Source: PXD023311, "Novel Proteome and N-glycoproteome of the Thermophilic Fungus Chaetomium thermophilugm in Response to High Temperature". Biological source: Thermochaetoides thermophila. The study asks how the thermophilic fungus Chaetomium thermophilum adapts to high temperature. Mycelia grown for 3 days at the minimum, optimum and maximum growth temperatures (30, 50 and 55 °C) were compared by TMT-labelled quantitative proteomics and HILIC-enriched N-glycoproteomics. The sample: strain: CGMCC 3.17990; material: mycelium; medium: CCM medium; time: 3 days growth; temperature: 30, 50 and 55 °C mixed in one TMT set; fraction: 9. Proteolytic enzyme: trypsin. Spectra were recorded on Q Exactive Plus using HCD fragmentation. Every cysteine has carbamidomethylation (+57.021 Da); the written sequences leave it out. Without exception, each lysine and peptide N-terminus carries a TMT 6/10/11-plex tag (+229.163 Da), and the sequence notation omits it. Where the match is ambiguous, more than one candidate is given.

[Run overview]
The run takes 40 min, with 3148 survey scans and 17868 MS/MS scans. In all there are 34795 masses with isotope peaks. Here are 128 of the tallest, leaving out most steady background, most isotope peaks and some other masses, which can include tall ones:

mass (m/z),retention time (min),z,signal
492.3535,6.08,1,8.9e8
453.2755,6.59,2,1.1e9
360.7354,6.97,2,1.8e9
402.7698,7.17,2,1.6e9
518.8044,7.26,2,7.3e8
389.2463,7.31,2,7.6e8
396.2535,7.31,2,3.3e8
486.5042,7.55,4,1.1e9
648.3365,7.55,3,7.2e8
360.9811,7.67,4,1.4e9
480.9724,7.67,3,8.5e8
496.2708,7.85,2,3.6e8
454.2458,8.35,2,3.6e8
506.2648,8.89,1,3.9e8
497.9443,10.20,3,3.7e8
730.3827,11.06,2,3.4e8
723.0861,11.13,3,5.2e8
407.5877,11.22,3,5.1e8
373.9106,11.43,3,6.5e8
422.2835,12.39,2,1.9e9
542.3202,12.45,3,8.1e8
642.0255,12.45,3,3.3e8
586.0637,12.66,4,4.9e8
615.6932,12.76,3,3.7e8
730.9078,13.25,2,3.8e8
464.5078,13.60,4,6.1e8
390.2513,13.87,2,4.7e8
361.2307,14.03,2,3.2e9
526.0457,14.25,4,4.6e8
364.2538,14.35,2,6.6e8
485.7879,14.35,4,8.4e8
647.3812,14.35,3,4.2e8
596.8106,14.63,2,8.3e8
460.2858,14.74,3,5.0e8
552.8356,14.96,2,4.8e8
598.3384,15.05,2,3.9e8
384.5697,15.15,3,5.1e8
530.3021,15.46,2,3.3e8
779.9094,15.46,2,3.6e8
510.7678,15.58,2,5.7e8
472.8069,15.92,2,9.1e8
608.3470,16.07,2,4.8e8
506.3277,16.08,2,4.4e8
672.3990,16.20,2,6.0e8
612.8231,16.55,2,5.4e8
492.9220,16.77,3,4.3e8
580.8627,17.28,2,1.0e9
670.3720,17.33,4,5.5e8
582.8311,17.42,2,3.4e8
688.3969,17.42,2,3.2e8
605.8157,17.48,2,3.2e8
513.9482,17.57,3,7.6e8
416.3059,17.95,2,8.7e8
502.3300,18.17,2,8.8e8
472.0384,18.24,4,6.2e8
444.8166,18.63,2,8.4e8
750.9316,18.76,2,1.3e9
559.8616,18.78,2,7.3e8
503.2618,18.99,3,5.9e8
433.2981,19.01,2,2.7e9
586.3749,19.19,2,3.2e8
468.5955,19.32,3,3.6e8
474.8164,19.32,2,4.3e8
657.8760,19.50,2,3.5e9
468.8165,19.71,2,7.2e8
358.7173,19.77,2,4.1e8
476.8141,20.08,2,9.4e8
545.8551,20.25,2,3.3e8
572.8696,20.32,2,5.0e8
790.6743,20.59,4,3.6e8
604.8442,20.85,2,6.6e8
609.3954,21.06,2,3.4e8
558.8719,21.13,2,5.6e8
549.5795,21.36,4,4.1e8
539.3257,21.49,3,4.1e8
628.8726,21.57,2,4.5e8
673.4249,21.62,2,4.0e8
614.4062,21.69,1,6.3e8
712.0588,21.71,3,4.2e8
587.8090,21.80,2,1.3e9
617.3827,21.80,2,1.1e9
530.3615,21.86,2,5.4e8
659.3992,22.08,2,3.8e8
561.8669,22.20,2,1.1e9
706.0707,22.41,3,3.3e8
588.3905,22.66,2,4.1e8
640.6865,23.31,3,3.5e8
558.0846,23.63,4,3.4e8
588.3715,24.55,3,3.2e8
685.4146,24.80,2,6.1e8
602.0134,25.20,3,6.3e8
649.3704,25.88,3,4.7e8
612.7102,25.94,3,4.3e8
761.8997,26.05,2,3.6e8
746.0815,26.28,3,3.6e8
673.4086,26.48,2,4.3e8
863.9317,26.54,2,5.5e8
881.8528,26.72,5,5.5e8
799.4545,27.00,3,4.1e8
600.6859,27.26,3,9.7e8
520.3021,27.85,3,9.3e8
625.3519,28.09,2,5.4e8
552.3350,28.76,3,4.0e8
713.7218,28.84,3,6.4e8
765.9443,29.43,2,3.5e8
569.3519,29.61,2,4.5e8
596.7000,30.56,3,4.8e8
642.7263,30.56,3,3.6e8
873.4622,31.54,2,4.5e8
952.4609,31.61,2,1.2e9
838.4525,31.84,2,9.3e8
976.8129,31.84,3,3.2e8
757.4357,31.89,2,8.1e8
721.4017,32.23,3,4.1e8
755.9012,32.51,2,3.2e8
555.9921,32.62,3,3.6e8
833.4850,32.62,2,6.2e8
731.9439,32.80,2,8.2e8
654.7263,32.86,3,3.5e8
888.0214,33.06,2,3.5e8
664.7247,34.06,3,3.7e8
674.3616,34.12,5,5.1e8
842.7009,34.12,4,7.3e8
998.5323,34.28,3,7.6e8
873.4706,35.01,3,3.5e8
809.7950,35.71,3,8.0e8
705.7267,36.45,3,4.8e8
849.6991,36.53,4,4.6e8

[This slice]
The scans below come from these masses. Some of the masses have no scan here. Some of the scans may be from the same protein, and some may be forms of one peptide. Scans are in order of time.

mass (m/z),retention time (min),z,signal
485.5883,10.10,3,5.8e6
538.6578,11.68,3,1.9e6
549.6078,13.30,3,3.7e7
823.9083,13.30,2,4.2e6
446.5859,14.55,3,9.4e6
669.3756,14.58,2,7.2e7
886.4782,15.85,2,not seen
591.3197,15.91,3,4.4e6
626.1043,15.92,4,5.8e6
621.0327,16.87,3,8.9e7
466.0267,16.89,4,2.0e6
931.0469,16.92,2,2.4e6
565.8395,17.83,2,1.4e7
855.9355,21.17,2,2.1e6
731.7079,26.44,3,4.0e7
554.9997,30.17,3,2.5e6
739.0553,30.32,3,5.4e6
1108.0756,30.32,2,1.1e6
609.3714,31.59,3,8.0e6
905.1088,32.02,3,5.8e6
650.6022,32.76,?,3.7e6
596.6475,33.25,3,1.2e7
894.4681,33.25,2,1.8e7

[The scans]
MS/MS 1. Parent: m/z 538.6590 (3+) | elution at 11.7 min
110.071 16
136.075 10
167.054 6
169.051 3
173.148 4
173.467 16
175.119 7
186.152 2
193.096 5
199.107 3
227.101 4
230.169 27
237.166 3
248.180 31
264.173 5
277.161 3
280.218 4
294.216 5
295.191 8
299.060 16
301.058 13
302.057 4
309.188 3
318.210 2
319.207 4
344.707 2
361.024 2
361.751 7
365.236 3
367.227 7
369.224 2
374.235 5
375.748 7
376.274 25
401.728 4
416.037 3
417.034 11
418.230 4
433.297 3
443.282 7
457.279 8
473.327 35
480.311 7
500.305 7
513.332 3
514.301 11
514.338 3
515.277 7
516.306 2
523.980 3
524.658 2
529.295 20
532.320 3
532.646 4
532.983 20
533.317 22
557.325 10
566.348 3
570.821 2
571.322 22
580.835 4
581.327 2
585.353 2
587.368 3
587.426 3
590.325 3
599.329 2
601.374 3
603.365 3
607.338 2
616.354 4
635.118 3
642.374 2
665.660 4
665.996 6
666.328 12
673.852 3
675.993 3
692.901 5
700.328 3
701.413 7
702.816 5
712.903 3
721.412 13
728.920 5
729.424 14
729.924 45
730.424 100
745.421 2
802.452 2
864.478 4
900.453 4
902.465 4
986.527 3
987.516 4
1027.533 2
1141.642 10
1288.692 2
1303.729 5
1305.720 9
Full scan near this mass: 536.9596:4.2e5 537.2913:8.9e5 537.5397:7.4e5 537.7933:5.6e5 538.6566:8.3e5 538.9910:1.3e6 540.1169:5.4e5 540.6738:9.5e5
Ion assignments:
376.274 → y1+
473.327 → y2+
237.166 → y2++
587.368 → y3+
701.413 → y4+
864.478 → y5+
1027.533 → y6+
587.426 → b1+
294.216 → b1++
375.748 → b2++
457.279 → b3++
514.301 → b4++
1141.642 → b5+
571.322 → b5++
532.983 → prec-NH3+++
136.075 → Imm-Y
230.169 → tag ion
533.317 → prec-NH3+++ 13C
Candidates, best first:
1) KYYNNPK | 99%
Source protein: Microbial-type PARG catalytic domain-containing protein (CTHT_0039700, G0S4C6, Chaetomium thermophilum)

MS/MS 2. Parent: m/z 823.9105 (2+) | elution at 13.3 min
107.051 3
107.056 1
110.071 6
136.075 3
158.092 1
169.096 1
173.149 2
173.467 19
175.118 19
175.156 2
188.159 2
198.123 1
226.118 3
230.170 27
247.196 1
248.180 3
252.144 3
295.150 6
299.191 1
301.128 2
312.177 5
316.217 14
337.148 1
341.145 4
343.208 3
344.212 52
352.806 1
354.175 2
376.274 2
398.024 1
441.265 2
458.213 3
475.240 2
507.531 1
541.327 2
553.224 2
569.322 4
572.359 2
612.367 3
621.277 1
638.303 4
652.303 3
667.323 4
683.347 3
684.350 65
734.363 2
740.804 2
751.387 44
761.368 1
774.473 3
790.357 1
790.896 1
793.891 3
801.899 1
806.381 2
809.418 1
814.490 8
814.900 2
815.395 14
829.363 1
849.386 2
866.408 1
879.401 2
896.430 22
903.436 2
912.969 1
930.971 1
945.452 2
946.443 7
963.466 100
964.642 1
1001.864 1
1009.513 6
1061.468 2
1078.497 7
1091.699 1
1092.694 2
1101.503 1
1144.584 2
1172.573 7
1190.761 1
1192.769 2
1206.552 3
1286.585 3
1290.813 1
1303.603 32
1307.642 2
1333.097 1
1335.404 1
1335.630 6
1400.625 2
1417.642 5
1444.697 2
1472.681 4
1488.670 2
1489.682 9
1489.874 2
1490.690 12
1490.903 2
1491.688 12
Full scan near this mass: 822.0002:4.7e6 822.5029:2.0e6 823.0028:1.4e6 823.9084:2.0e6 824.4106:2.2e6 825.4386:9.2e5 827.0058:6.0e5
Ion assignments:
175.118 → y1+
312.177 → y2+
475.240 → y3+
638.303 → y4+
751.387 → y5+
866.408 → y6+
963.466 → y7+
1078.497 → y8+
1206.552 → y9+
1303.603 → y10+
652.303 → y10++
344.212 → b1+
441.265 → b2+
569.322 → b3+
684.350 → b4+
896.430 → b6+
1009.513 → b7+
1172.573 → b8+
1335.630 → b9+
158.092 → y1-NH3+
295.150 → y2-NH3+
458.213 → y3-NH3+
621.277 → y4-NH3+
734.363 → y5-NH3+
849.386 → y6-NH3+
945.452 → y7-H2O+
946.443 → y7-NH3+
1061.468 → y8-NH3+
1286.585 → y10-NH3+
667.323 → b4-NH3+
879.401 → b6-NH3+
316.217 → a1+
541.327 → a3+
1144.584 → a8+
1307.642 → a9+
814.900 → prec-H2O++
815.395 → prec-NH3++
198.123 → int PQ-CO
226.118 → int PQ
301.128 → int YH
341.145 → int PQD
553.224 → int PQDPD
110.071 → Imm-H
136.075 → Imm-Y
230.170 → tag ion
Candidates, best first:
1) NPQDPDIYYHR | 99%
Source protein: Mitochondrial import receptor subunit-like protein (CTHT_0062880, G0SE88, Chaetomium thermophilum)

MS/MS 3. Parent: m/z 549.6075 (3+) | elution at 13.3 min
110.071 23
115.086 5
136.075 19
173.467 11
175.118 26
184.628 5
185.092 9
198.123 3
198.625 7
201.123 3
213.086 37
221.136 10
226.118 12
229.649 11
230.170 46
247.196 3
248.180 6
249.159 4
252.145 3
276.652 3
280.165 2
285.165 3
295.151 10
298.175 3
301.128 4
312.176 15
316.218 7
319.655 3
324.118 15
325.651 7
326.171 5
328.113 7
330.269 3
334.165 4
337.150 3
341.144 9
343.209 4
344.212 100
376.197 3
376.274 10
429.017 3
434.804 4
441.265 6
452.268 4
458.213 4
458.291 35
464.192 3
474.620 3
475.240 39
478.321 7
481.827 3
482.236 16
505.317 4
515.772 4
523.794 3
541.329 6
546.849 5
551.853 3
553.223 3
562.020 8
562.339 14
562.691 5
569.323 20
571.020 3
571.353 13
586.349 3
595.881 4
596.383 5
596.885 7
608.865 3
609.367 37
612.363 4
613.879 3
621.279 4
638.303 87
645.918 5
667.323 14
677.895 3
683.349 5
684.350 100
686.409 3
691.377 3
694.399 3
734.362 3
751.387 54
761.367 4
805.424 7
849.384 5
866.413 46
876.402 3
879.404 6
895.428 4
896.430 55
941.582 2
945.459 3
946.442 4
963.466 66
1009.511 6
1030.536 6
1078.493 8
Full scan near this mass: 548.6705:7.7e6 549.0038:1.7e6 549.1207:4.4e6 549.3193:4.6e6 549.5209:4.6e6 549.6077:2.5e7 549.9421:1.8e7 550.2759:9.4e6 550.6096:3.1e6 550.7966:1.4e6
The same neutral mass as scan 2, in a different charge state and at about the same time. Shared peaks include scan 2's y1+, y2+, y3+, y4+, y5+, y6+, y7+ and y8+.
Ion assignments:
175.118 → y1+
312.176 → y2+
475.240 → y3+
638.303 → y4+
319.655 → y4++
751.387 → y5+
376.197 → y5++
866.413 → y6+
963.466 → y7+
482.236 → y7++
1078.493 → y8+
344.212 → b1+
441.265 → b2+
569.323 → b3+
684.350 → b4+
896.430 → b6+
1009.511 → b7+
295.151 → y2-NH3+
458.213 → y3-NH3+
621.279 → y4-NH3+
734.362 → y5-NH3+
849.384 → y6-NH3+
945.459 → y7-H2O+
946.442 → y7-NH3+
667.323 → b4-NH3+
879.404 → b6-NH3+
316.218 → a1+
541.329 → a3+
185.092 → int DP-CO
198.123 → int PQ-CO
213.086 → int DP
226.118 → int PQ
301.128 → int YH
326.171 → int PDI
328.113 → int DPD
341.144 → int PQD
464.192 → int YYH
553.223 → int PQDPD
110.071 → Imm-H
136.075 → Imm-Y
230.170 → tag ion
Candidates, best first:
1) NPQDPDIYYHR | 99%
Source protein: Mitochondrial import receptor subunit-like protein (CTHT_0062880, G0SE88, Chaetomium thermophilum)

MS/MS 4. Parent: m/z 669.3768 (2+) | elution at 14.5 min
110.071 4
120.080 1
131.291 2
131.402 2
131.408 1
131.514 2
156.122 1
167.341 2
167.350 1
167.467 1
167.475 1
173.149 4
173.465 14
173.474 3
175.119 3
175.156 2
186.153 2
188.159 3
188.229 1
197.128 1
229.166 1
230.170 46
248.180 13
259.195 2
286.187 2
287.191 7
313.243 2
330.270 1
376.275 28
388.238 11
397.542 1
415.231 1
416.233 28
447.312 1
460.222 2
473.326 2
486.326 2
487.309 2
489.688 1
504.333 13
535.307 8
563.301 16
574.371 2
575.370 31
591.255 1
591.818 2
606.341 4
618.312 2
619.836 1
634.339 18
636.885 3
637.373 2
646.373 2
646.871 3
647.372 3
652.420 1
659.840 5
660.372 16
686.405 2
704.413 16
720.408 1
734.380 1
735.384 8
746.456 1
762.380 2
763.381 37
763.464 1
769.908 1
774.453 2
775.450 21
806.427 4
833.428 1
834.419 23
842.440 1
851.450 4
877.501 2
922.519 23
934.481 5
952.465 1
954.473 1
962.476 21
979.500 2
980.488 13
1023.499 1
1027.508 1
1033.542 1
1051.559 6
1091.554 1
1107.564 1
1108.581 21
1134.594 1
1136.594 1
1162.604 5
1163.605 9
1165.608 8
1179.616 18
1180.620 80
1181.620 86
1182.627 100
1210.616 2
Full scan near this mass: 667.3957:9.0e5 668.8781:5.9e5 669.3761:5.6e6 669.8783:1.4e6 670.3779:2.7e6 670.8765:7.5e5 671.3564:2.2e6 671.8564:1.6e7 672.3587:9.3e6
Ion assignments:
376.275 → y1+
504.333 → y2+
575.370 → y3+
704.413 → y4+
775.450 → y5+
922.519 → y6+
1051.559 → y7+
287.191 → b1+
416.233 → b2+
563.301 → b3+
634.339 → b4+
763.381 → b5+
834.419 → b6+
962.476 → b7+
486.326 → y2-H2O+
487.309 → y2-NH3+
686.405 → y4-H2O+
1033.542 → y7-H2O+
259.195 → a1+
388.238 → a2+
535.307 → a3+
606.341 → a4+
735.384 → a5+
806.427 → a6+
934.481 → a7+
660.372 → prec-H2O++
120.080 → Imm-F
230.170 → tag ion
Candidates, best first:
1) GEFAEAQK | 99%
Source protein: Mitochondrial import receptor subunit-like protein (CTHT_0062880, G0SE88, Chaetomium thermophilum)

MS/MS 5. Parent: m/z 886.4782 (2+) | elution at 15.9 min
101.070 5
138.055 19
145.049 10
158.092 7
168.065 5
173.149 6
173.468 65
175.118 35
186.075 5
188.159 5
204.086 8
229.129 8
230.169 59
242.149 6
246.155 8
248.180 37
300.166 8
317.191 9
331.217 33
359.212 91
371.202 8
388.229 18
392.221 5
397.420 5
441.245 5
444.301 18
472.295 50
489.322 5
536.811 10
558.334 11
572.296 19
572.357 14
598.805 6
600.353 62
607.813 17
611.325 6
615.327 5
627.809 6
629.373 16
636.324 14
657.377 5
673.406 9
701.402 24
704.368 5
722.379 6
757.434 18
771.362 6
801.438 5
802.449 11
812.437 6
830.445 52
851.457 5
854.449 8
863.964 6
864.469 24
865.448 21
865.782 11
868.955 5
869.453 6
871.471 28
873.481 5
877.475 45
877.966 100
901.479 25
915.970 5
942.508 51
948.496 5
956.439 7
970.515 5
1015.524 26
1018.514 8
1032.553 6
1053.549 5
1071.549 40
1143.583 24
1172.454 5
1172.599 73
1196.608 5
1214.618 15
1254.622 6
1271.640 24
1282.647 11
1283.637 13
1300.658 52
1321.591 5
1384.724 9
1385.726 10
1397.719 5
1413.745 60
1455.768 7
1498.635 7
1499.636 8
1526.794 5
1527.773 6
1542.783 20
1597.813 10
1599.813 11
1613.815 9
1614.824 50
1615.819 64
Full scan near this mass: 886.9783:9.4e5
Ion assignments:
175.118 → y1+
246.155 → y2+
317.191 → y3+
388.229 → y4+
558.334 → y6+
629.373 → y7+
757.434 → y8+
871.471 → y9+
942.508 → y10+
1071.549 → y11+
1172.599 → y12+
1300.658 → y13+
1413.745 → y14+
359.212 → b1+
472.295 → b2+
600.353 → b3+
701.402 → b4+
830.445 → b5+
901.479 → b6+
1015.524 → b7+
1143.583 → b8+
1214.618 → b9+
1271.640 → b10+
1384.724 → b11+
1455.768 → b12+
1526.794 → b13+
158.092 → y1-NH3+
229.129 → y2-NH3+
300.166 → y3-NH3+
371.202 → y4-NH3+
854.449 → y9-NH3+
1053.549 → y11-H2O+
1282.647 → y13-H2O+
1283.637 → y13-NH3+
812.437 → b5-H2O+
1196.608 → b9-H2O+
1254.622 → b10-NH3+
331.217 → a1+
444.301 → a2+
572.357 → a3+
673.406 → a4+
802.449 → a5+
873.481 → a6+
877.475 → prec-H2O++
877.966 → prec-NH3++
242.149 → int LQ
101.070 → Imm-Q
230.169 → tag ion
1385.726 → b11+ 13C
Candidates, best first:
1) ELQTEANQAGIAAAR | 99%
Source protein: Putative myosin MYO2 protein (CTHT_0028070, G0S7G6, Chaetomium thermophilum)

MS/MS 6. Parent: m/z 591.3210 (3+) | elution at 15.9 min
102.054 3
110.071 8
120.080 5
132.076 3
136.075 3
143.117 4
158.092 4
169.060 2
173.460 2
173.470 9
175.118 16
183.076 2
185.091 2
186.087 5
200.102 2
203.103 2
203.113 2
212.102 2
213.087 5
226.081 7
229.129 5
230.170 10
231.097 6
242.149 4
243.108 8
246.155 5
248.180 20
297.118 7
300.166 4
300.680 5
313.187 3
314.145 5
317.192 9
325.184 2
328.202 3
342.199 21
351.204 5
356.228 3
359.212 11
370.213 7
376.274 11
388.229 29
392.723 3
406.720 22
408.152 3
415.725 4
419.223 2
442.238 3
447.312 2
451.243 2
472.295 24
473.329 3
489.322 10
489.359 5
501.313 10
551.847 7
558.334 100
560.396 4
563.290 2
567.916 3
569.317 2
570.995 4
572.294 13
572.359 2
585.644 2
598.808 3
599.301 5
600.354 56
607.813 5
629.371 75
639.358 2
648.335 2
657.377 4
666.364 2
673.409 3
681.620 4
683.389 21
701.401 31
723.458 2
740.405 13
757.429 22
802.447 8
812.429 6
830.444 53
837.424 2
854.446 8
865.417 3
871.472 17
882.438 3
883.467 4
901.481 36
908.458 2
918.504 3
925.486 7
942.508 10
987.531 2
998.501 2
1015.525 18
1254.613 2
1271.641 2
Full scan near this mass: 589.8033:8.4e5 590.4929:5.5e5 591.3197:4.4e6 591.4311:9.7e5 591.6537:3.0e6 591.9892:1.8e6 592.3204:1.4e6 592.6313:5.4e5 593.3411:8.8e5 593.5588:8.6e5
Same neutral mass as scan 5, in a different charge state and at about the same time. Recurring here: scan 5's y2+, y3+, y4+, y6+, y7+, y8+, y9+ and y10+.
Ion assignments:
175.118 → y1+
246.155 → y2+
317.192 → y3+
388.229 → y4+
501.313 → y5+
558.334 → y6+
629.371 → y7+
757.429 → y8+
871.472 → y9+
942.508 → y10+
359.212 → b1+
472.295 → b2+
600.354 → b3+
701.401 → b4+
830.444 → b5+
901.481 → b6+
1015.525 → b7+
1271.641 → b10+
158.092 → y1-NH3+
229.129 → y2-NH3+
300.166 → y3-NH3+
740.405 → y8-NH3+
854.446 → y9-NH3+
925.486 → y10-NH3+
683.389 → b4-H2O+
812.429 → b5-H2O+
883.467 → b6-H2O+
998.501 → b7-NH3+
1254.613 → b10-NH3+
572.359 → a3+
673.409 → a4+
802.447 → a5+
987.531 → a7+
585.644 → prec-NH3+++
186.087 → int AN
200.102 → int QA
203.103 → int TE-CO
213.087 → int TE-H2O
231.097 → int TE
242.149 → int LQ
243.108 → int NQ
313.187 → int AGIA
314.145 → int ANQ
102.054 → Imm-E
230.170 → tag ion
Candidates, best first:
1) ELQTEANQAGIAAAR | 99%
Source protein: Putative myosin MYO2 protein (CTHT_0028070, G0S7G6, Chaetomium thermophilum)

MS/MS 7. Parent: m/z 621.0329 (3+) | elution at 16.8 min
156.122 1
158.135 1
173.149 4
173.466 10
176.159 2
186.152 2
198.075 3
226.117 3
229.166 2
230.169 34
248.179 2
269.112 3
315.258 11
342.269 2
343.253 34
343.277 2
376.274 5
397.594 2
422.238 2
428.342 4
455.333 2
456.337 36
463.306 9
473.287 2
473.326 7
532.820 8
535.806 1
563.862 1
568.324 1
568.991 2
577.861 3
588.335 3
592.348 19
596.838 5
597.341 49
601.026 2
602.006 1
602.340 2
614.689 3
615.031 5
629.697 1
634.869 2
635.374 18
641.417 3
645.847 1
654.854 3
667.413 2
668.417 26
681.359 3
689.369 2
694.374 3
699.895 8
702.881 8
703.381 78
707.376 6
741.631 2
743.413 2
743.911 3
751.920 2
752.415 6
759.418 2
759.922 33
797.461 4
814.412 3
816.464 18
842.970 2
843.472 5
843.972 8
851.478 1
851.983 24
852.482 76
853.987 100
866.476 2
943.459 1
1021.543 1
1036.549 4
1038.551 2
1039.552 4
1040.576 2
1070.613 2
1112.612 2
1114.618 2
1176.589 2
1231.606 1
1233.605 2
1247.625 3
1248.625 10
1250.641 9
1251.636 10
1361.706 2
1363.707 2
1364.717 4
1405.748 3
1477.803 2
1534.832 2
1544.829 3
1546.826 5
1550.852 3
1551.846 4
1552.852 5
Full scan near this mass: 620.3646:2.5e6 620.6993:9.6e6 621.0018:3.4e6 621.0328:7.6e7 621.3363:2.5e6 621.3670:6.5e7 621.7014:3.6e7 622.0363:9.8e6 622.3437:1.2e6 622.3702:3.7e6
Ion assignments:
376.274 → y1+
463.306 → y2+
592.348 → y3+
707.376 → y4+
532.820 → y5++
597.341 → y6++
654.854 → y7++
1405.748 → y8+
703.381 → y8++
759.922 → y9++
343.253 → b1+
456.337 → b2+
668.417 → b4+
797.461 → b5+
577.861 → b6++
635.374 → b7++
699.895 → b8++
743.413 → b9++
689.369 → y4-H2O+
588.335 → y6-H2O++
645.847 → y7-H2O++
694.374 → y8-H2O++
315.258 → a1+
428.342 → a2+
615.031 → prec-H2O+++
814.412 → int PDEKD
943.459 → int PDEKDE
230.169 → tag ion
743.911 → b9++ 13C
Candidates, best first:
1) IIPDEKDESK | 99%
Source protein: 26S proteasome regulatory subunit 7 homolog (CTHT_0054470, G0SBR1, Chaetomium thermophilum)

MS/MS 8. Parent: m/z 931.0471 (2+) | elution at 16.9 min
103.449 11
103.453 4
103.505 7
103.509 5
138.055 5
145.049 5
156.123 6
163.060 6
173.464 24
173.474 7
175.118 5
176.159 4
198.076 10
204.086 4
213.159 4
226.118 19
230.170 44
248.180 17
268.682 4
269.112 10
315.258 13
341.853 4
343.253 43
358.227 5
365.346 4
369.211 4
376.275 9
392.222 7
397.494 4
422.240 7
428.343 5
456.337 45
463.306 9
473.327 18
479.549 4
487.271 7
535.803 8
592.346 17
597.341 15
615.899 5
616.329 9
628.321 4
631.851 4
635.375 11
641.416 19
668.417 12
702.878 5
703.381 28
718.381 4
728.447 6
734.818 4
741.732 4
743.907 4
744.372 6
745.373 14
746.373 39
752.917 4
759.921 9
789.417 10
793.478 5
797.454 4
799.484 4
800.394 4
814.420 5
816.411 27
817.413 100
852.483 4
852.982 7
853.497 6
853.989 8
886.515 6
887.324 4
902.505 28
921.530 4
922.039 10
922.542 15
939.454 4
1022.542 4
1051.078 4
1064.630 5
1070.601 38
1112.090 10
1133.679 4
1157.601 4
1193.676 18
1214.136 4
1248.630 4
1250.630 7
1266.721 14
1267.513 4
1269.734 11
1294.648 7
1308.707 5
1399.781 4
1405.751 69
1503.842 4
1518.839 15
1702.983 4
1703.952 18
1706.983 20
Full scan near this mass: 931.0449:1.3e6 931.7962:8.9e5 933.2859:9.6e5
The same neutral mass as scan 7, at another charge and at about the same time. Shared peaks include scan 7's b7++, y1+, y2+, y3+, y6++, y8+, y8++ and y9++.
Ion assignments:
376.275 → y1+
463.306 → y2+
592.346 → y3+
1064.630 → y5+
1193.676 → y6+
597.341 → y6++
1308.707 → y7+
1405.751 → y8+
703.381 → y8++
1518.839 → y9+
759.921 → y9++
343.253 → b1+
456.337 → b2+
668.417 → b4+
797.454 → b5+
1269.734 → b7+
635.375 → b7++
315.258 → a1+
428.343 → a2+
922.039 → prec-H2O++
230.170 → tag ion
922.542 → prec-H2O++ 13C
Candidates, best first:
1) IIPDEKDESK | 99%
Source protein: 26S proteasome regulatory subunit 7 homolog (CTHT_0054470, G0SBR1, Chaetomium thermophilum)

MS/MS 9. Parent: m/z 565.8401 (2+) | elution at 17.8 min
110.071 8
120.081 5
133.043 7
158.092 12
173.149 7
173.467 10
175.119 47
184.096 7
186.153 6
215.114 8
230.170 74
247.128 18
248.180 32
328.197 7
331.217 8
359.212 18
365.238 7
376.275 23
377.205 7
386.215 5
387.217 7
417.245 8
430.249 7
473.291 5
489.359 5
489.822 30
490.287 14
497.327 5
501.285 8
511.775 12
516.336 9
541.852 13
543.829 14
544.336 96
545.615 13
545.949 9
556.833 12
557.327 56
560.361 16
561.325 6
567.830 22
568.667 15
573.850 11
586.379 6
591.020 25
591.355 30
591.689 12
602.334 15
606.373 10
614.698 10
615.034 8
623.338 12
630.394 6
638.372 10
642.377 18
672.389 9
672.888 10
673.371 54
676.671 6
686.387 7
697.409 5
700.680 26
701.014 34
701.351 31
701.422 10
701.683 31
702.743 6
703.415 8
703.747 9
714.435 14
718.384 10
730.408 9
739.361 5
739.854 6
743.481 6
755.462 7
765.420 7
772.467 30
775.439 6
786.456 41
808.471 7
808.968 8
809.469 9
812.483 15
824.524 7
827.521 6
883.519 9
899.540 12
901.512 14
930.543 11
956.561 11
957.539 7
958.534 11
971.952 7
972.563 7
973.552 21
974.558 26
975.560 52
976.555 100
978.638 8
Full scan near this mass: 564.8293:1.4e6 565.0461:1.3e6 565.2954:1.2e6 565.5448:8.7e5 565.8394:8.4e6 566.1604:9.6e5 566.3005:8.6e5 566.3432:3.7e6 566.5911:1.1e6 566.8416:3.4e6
Ion assignments:
175.119 → y1+
630.394 → y6+
772.467 → y8+
359.212 → b1+
430.249 → b2+
501.285 → b3+
602.334 → b4+
673.371 → b5+
786.456 → b6+
899.540 → b7+
956.561 → b8+
158.092 → y1-NH3+
215.114 → y2-NH3+
328.197 → y3-NH3+
331.217 → a1+
473.291 → a3+
556.833 → prec-H2O++
557.327 → prec-NH3++
230.170 → tag ion
Candidates, best first:
1) EAATAILGR | 99%
Source protein: FAD dependent oxidoreductase domain-containing protein (CTHT_0012350, G0S150, Chaetomium thermophilum)

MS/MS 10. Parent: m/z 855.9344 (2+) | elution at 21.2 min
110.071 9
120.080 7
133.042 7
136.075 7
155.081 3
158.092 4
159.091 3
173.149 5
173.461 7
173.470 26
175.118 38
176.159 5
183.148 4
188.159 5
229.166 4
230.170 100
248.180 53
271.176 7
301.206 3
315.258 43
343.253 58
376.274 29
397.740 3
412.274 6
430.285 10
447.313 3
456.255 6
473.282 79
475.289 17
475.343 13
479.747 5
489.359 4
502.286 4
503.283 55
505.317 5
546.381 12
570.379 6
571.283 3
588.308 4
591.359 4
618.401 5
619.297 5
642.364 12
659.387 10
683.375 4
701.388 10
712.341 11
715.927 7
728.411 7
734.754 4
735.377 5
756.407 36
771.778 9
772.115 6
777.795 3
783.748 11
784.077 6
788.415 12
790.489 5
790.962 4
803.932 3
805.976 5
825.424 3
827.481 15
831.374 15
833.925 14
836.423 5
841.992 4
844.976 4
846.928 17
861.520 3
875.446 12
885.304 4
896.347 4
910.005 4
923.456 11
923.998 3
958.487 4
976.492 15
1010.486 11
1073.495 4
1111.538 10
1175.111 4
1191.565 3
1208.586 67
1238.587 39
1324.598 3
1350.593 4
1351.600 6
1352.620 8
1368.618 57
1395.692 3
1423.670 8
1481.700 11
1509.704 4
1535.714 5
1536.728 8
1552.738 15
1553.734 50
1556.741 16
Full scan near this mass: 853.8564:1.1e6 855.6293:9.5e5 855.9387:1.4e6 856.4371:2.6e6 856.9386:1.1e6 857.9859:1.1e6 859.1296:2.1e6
Ion assignments:
175.118 → y1+
473.282 → y4+
588.308 → y5+
735.377 → y6+
836.423 → y7+
923.456 → y8+
1010.486 → y9+
1111.538 → y10+
1208.586 → y11+
1368.618 → y12+
343.253 → b1+
503.283 → b2+
701.388 → b4+
788.415 → b5+
875.446 → b6+
976.492 → b7+
1238.587 → b9+
1352.620 → b10+
1423.670 → b11+
158.092 → y1-NH3+
271.176 → y2-NH3+
456.255 → y4-NH3+
571.283 → y5-NH3+
1191.565 → y11-NH3+
1351.600 → y12-NH3+
683.375 → b4-H2O+
958.487 → b7-H2O+
315.258 → a1+
475.289 → a2+
846.928 → prec-H2O++
120.080 → Imm-F
133.042 → Imm-C(cam)
230.170 → tag ion
Candidates, best first:
1) ICPTSSTFDNAIR | 99%
Source protein: Golgi apparatus membrane protein TVP18 (CTHT_0042780, G0SAM2, Chaetomium thermophilum)

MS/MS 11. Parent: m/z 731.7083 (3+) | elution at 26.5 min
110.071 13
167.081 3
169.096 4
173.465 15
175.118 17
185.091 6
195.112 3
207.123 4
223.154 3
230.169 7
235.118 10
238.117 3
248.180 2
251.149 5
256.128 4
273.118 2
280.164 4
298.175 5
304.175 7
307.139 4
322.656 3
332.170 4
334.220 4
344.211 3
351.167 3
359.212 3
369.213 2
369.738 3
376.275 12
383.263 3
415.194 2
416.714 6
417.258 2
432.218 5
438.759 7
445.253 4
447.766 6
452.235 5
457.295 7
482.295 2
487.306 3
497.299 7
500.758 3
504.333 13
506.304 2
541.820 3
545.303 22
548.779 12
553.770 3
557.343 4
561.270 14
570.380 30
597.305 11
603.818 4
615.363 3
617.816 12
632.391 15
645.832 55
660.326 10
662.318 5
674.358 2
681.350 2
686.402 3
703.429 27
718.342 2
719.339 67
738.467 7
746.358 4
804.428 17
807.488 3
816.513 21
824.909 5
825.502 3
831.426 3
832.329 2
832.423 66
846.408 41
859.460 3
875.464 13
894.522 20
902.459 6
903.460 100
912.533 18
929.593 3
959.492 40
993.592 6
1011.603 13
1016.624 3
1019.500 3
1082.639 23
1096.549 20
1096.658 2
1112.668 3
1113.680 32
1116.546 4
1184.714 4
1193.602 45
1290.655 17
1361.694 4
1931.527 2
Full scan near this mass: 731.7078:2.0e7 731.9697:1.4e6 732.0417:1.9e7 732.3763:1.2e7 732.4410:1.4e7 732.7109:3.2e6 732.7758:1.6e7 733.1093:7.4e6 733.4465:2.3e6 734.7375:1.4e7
Ion assignments:
175.118 → y1+
432.218 → y4+
545.303 → y5+
660.326 → y6+
846.408 → y7+
959.492 → y8+
1096.549 → y9+
548.779 → y9++
1193.602 → y10+
597.305 → y10++
1290.655 → y11+
645.832 → y11++
1361.694 → y12+
681.350 → y12++
359.212 → b1+
561.270 → b3+
662.318 → b4+
719.339 → b5+
832.423 → b6+
903.460 → b7+
617.816 → b10++
674.358 → b11++
824.909 → b13++
273.118 → y2-NH3+
415.194 → y4-NH3+
804.428 → a6+
875.464 → a7+
169.096 → int AP
195.112 → int PP
207.123 → int PH-CO
223.154 → int HL-CO
235.118 → int PH
251.149 → int HL
332.170 → int PPH
445.253 → int PPHL
746.358 → int PPHLWD
110.071 → Imm-H
230.169 → tag ion
Candidates, best first:
1) ESDTGLAPPHLWDIAADR | 99%
Source protein: 26S proteasome regulatory subunit 7 homolog (CTHT_0054470, G0SBR1, Chaetomium thermophilum)

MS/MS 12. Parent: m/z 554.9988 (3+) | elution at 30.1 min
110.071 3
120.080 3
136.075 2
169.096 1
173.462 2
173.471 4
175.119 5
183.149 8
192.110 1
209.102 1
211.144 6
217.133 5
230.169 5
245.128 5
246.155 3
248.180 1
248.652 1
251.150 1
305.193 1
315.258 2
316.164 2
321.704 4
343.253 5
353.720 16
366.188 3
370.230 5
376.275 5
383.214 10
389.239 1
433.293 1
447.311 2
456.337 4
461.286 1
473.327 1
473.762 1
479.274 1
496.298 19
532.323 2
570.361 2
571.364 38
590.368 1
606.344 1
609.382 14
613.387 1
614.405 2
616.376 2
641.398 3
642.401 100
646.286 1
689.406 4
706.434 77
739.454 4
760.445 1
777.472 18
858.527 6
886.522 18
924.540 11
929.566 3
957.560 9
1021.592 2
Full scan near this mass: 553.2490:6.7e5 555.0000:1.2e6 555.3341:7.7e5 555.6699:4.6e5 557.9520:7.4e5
Ion assignments:
175.119 → y1+
246.155 → y2+
383.214 → y3+
192.110 → y3++
496.298 → y4+
248.652 → y4++
609.382 → y5+
305.193 → y5++
706.434 → y6+
353.720 → y6++
777.472 → y7+
389.239 → y7++
924.540 → y8+
1021.592 → y9+
343.253 → b1+
456.337 → b2+
571.364 → b3+
642.401 → b4+
739.454 → b5+
886.522 → b6+
957.560 → b7+
366.188 → y3-NH3+
479.274 → y4-NH3+
689.406 → y6-NH3+
760.445 → y7-NH3+
315.258 → a1+
614.405 → a4+
858.527 → a6+
929.566 → a7+
169.096 → int AP
183.149 → int PL-CO
209.102 → int HA
211.144 → int PL
217.133 → int PF-CO
245.128 → int PF
251.150 → int LH
316.164 → int APF
461.286 → int PLLH
532.323 → int PLLHA
110.071 → Imm-H
120.080 → Imm-F
230.169 → tag ion
Candidates, best first:
1) IIDAPFAPLLHAR | 99%
Source protein: Ribose-5-phosphate isomerase (CTHT_0031680, G0S4N8, Chaetomium thermophilum)

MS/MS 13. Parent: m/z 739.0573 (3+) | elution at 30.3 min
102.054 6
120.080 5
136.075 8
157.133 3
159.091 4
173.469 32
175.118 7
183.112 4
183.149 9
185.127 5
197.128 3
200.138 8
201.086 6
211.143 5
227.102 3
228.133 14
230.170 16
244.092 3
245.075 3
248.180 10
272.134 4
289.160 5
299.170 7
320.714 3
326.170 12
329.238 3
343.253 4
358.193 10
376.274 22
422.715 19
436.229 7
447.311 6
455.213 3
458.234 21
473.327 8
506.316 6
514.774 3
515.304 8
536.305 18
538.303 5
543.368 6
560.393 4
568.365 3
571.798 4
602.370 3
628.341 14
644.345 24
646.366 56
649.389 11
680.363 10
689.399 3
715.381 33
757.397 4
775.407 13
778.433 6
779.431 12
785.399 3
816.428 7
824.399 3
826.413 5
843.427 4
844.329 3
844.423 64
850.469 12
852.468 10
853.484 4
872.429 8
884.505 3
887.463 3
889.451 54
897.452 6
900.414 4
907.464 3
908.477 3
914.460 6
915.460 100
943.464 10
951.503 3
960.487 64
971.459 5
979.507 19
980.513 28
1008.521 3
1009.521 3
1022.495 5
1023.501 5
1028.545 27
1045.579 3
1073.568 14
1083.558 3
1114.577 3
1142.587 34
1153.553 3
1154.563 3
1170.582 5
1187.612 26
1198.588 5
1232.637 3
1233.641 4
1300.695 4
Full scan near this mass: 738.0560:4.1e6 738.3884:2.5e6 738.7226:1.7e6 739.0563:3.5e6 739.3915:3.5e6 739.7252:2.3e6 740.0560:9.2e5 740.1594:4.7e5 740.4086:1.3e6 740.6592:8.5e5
Ion assignments:
175.118 → y1+
289.160 → y2+
436.229 → y3+
646.366 → y5+
775.407 → y6+
889.451 → y7+
960.487 → y8+
1073.568 → y9+
1187.612 → y10+
1300.695 → y11+
329.238 → b1+
515.304 → b3+
644.345 → b4+
715.381 → b5+
844.423 → b6+
915.460 → b7+
1028.545 → b8+
1142.587 → b9+
272.134 → y2-NH3+
757.397 → y6-H2O+
872.429 → y7-NH3+
943.464 → y8-NH3+
1170.582 → y10-NH3+
826.413 → b6-H2O+
897.452 → b7-H2O+
816.428 → a6+
887.463 → a7+
157.133 → int AL-CO
183.149 → int PL-CO
185.127 → int AL
200.138 → int LN-CO
201.086 → int EA
211.143 → int PL
227.102 → int EP
228.133 → int LN
244.092 → int NE
299.170 → int ALN
102.054 → Imm-E
120.080 → Imm-F
230.170 → tag ion
Candidates, best first:
1) VGEEAEALNLANEPLFNR | 99%
Source protein: Autophagy-related protein 16 domain-containing protein (CTHT_0026750, G0S6M6, Chaetomium thermophilum)

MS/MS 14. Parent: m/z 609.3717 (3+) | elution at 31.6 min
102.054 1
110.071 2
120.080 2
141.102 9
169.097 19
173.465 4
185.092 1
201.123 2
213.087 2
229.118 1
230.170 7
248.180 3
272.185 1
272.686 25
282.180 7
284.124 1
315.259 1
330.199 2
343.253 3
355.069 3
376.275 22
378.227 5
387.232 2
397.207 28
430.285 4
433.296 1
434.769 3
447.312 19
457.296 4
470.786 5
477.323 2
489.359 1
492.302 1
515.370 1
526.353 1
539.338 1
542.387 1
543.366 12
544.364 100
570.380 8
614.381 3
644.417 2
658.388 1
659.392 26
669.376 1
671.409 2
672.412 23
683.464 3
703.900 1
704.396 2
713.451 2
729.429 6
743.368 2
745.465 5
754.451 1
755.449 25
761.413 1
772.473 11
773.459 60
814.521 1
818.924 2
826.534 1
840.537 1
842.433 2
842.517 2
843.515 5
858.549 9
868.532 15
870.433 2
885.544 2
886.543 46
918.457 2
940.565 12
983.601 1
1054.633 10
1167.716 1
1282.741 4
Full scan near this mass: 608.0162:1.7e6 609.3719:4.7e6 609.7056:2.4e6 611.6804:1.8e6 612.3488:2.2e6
Ion assignments:
376.275 → y1+
447.312 → y2+
544.364 → y3+
272.686 → y3++
659.392 → y4+
330.199 → y4++
772.473 → y5+
843.515 → y6+
940.565 → y7+
470.786 → y7++
343.253 → b1+
430.285 → b2+
543.366 → b3+
672.412 → b4+
773.459 → b5+
886.543 → b6+
983.601 → b7+
1054.633 → b8+
1167.716 → b9+
1282.741 → b10+
526.353 → y3-H2O+
378.227 → y5-NH3++
755.449 → b5-H2O+
868.532 → b6-H2O+
315.259 → a1+
515.370 → a3+
644.417 → a4+
745.465 → a5+
858.549 → a6+
141.102 → int PA-CO
169.097 → int PA
185.092 → int DP-CO
201.123 → int SL
213.087 → int DP
229.118 → int LD
282.180 → int LPA
284.124 → int DPA
397.207 → int PALD
102.054 → Imm-E
230.170 → tag ion
Candidates, best first:
1) LSLETLPALDPAK | 99%
Source protein: Microbial-type PARG catalytic domain-containing protein (CTHT_0039700, G0S4C6, Chaetomium thermophilum)

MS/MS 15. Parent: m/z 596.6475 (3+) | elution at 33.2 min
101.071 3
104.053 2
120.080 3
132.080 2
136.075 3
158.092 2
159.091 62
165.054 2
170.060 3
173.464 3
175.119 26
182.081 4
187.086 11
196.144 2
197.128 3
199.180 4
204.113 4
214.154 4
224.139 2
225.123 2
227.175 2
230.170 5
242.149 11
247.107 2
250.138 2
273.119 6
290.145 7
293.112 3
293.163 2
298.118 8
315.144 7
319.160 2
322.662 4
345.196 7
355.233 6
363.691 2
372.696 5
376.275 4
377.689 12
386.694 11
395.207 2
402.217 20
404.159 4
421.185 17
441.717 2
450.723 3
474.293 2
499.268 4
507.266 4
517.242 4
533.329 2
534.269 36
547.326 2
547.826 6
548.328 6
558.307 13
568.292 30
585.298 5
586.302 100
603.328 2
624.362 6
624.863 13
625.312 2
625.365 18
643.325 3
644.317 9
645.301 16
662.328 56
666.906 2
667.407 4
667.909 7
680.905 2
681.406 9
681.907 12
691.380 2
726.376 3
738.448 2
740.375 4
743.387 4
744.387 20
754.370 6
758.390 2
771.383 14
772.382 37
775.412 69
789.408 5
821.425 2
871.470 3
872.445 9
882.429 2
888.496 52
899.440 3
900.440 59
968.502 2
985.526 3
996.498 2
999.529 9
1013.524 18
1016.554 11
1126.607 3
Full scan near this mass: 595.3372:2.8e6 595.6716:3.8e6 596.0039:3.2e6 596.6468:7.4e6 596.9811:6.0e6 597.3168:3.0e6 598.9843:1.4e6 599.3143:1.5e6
Ion assignments:
175.119 → y1+
290.145 → y2+
421.185 → y3+
534.269 → y4+
662.328 → y5+
775.412 → y6+
888.496 → y7+
1016.554 → y8+
345.196 → b1+
402.217 → b2+
499.268 → b3+
586.302 → b4+
772.382 → b5+
900.440 → b6+
1013.524 → b7+
1126.607 → b8+
158.092 → y1-NH3+
273.119 → y2-NH3+
404.159 → y3-NH3+
517.242 → y4-NH3+
644.317 → y5-H2O+
645.301 → y5-NH3+
322.662 → y5-H2O++
758.390 → y6-NH3+
871.470 → y7-NH3+
999.529 → y8-NH3+
568.292 → b4-H2O+
754.370 → b5-H2O+
882.429 → b6-H2O+
996.498 → b7-NH3+
558.307 → a4+
744.387 → a5+
872.445 → a6+
985.526 → a7+
199.180 → int LL-CO
214.154 → int QL-CO
227.175 → int LL
242.149 → int QL
315.144 → int WQ
355.233 → int QLL
101.071 → Imm-Q
104.053 → Imm-M
159.091 → Imm-W
230.170 → tag ion
Candidates, best first:
1) DGPSWQLLQLMDR | 99%
Source protein: Catechol 1,2-dioxygenase-like protein (CTHT_0043420, G0S8U2, Chaetomium thermophilum)

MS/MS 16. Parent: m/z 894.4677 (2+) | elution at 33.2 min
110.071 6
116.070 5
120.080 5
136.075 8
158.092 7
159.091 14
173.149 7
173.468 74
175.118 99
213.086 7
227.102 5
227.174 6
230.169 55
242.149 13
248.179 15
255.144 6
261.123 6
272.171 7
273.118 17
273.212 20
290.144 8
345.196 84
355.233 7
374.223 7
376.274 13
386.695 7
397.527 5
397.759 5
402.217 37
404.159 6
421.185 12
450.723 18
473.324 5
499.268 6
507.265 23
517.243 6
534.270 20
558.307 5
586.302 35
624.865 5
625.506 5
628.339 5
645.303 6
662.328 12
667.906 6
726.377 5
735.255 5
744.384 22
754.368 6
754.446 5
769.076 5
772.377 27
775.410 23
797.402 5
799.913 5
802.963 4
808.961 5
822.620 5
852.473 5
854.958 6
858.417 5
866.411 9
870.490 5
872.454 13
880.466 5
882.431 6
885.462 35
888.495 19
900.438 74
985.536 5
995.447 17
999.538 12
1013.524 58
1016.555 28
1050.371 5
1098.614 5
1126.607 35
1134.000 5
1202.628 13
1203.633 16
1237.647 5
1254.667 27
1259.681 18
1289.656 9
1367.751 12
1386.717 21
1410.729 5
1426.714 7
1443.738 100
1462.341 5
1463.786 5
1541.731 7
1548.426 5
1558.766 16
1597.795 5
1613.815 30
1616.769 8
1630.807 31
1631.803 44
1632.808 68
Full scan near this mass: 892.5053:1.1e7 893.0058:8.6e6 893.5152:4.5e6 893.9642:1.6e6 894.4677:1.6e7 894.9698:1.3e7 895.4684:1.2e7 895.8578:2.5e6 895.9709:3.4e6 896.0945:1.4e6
The same neutral mass as scan 15, at another charge and at about the same time. Recurring here: that scan's y1+, y2+, y3+, y4+, y5+, y6+, y7+ and y8+.
Ion assignments:
175.118 → y1+
290.144 → y2+
421.185 → y3+
534.270 → y4+
662.328 → y5+
775.410 → y6+
888.495 → y7+
1016.555 → y8+
1202.628 → y9+
1289.656 → y10+
1386.717 → y11+
1443.738 → y12+
345.196 → b1+
402.217 → b2+
499.268 → b3+
586.302 → b4+
772.377 → b5+
900.438 → b6+
1013.524 → b7+
1126.607 → b8+
1254.667 → b9+
1367.751 → b10+
1613.815 → b12+
158.092 → y1-NH3+
273.118 → y2-NH3+
404.159 → y3-NH3+
517.243 → y4-NH3+
645.303 → y5-NH3+
870.490 → y7-H2O+
1426.714 → y12-NH3+
754.368 → b5-H2O+
882.431 → b6-H2O+
1237.647 → b9-NH3+
374.223 → a2+
558.307 → a4+
744.384 → a5+
1098.614 → a8+
885.462 → prec-H2O++
227.174 → int LL
242.149 → int QL
355.233 → int QLL
159.091 → Imm-W
230.169 → tag ion
1203.633 → y9+ 13C
Candidates, best first:
1) DGPSWQLLQLMDR | 99%
Source protein: Catechol 1,2-dioxygenase-like protein (CTHT_0043420, G0S8U2, Chaetomium thermophilum)

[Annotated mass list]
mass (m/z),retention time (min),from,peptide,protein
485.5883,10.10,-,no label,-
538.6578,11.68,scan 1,KYYNNPK,Microbial-type PARG catalytic domain-containing protein (G0S4C6)
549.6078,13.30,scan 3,NPQDPDIYYHR,Mitochondrial import receptor subunit-like protein (G0SE88)
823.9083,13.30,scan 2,NPQDPDIYYHR,Mitochondrial import receptor subunit-like protein (G0SE88)
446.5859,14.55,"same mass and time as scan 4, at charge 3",GEFAEAQK,Mitochondrial import receptor subunit-like protein (G0SE88)
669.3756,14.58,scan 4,GEFAEAQK,Mitochondrial import receptor subunit-like protein (G0SE88)
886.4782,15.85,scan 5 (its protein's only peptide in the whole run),ELQTEANQAGIAAAR,Putative myosin MYO2 protein (G0S7G6) (rests on one peptide)
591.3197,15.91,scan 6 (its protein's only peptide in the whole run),ELQTEANQAGIAAAR,Putative myosin MYO2 protein (G0S7G6) (rests on one peptide)
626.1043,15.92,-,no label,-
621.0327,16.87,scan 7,IIPDEKDESK,26S proteasome regulatory subunit 7 homolog (G0SBR1)
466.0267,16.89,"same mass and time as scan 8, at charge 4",IIPDEKDESK,26S proteasome regulatory subunit 7 homolog (G0SBR1)
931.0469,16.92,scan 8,IIPDEKDESK,26S proteasome regulatory subunit 7 homolog (G0SBR1)
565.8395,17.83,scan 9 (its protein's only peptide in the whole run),EAATAILGR,FAD dependent oxidoreductase domain-containing protein (G0S150) (rests on one peptide)
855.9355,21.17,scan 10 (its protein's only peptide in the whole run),ICPTSSTFDNAIR,Golgi apparatus membrane protein TVP18 (G0SAM2) (rests on one peptide)
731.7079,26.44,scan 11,ESDTGLAPPHLWDIAADR,26S proteasome regulatory subunit 7 homolog (G0SBR1)
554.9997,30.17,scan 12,IIDAPFAPLLHAR,Ribose-5-phosphate isomerase (G0S4N8)
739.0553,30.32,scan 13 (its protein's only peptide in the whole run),VGEEAEALNLANEPLFNR,Autophagy-related protein 16 domain-containing protein (G0S6M6) (rests on one peptide)
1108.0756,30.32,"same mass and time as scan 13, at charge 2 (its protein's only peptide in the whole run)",VGEEAEALNLANEPLFNR,Autophagy-related protein 16 domain-containing protein (G0S6M6) (rests on one peptide)
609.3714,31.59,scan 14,LSLETLPALDPAK,Microbial-type PARG catalytic domain-containing protein (G0S4C6)
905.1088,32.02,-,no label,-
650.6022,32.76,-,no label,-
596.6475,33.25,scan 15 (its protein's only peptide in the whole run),DGPSWQLLQLMDR,"Catechol 1,2-dioxygenase-like protein (G0S8U2) (rests on one peptide)"
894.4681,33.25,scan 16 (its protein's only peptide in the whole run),DGPSWQLLQLMDR,"Catechol 1,2-dioxygenase-like protein (G0S8U2) (rests on one peptide)"

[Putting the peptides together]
- Scans 1 and 14: 2 peptides of Microbial-type PARG catalytic domain-containing protein (CTHT_0039700, G0S4C6, Chaetomium thermophilum). These scans cover residues 5-11 and 44-56 of its 390 residues.
- Scans 2, 3 and 4: 2 peptides of Mitochondrial import receptor subunit-like protein (CTHT_0062880, G0SE88, Chaetomium thermophilum). These scans cover residues 399-409 and 417-424 of its 617 residues.
- Scans 7, 8 and 11: 2 peptides of 26S proteasome regulatory subunit 7 homolog (CTHT_0054470, G0SBR1, Chaetomium thermophilum). These scans cover residues 67-84 and 101-110 of its 435 residues.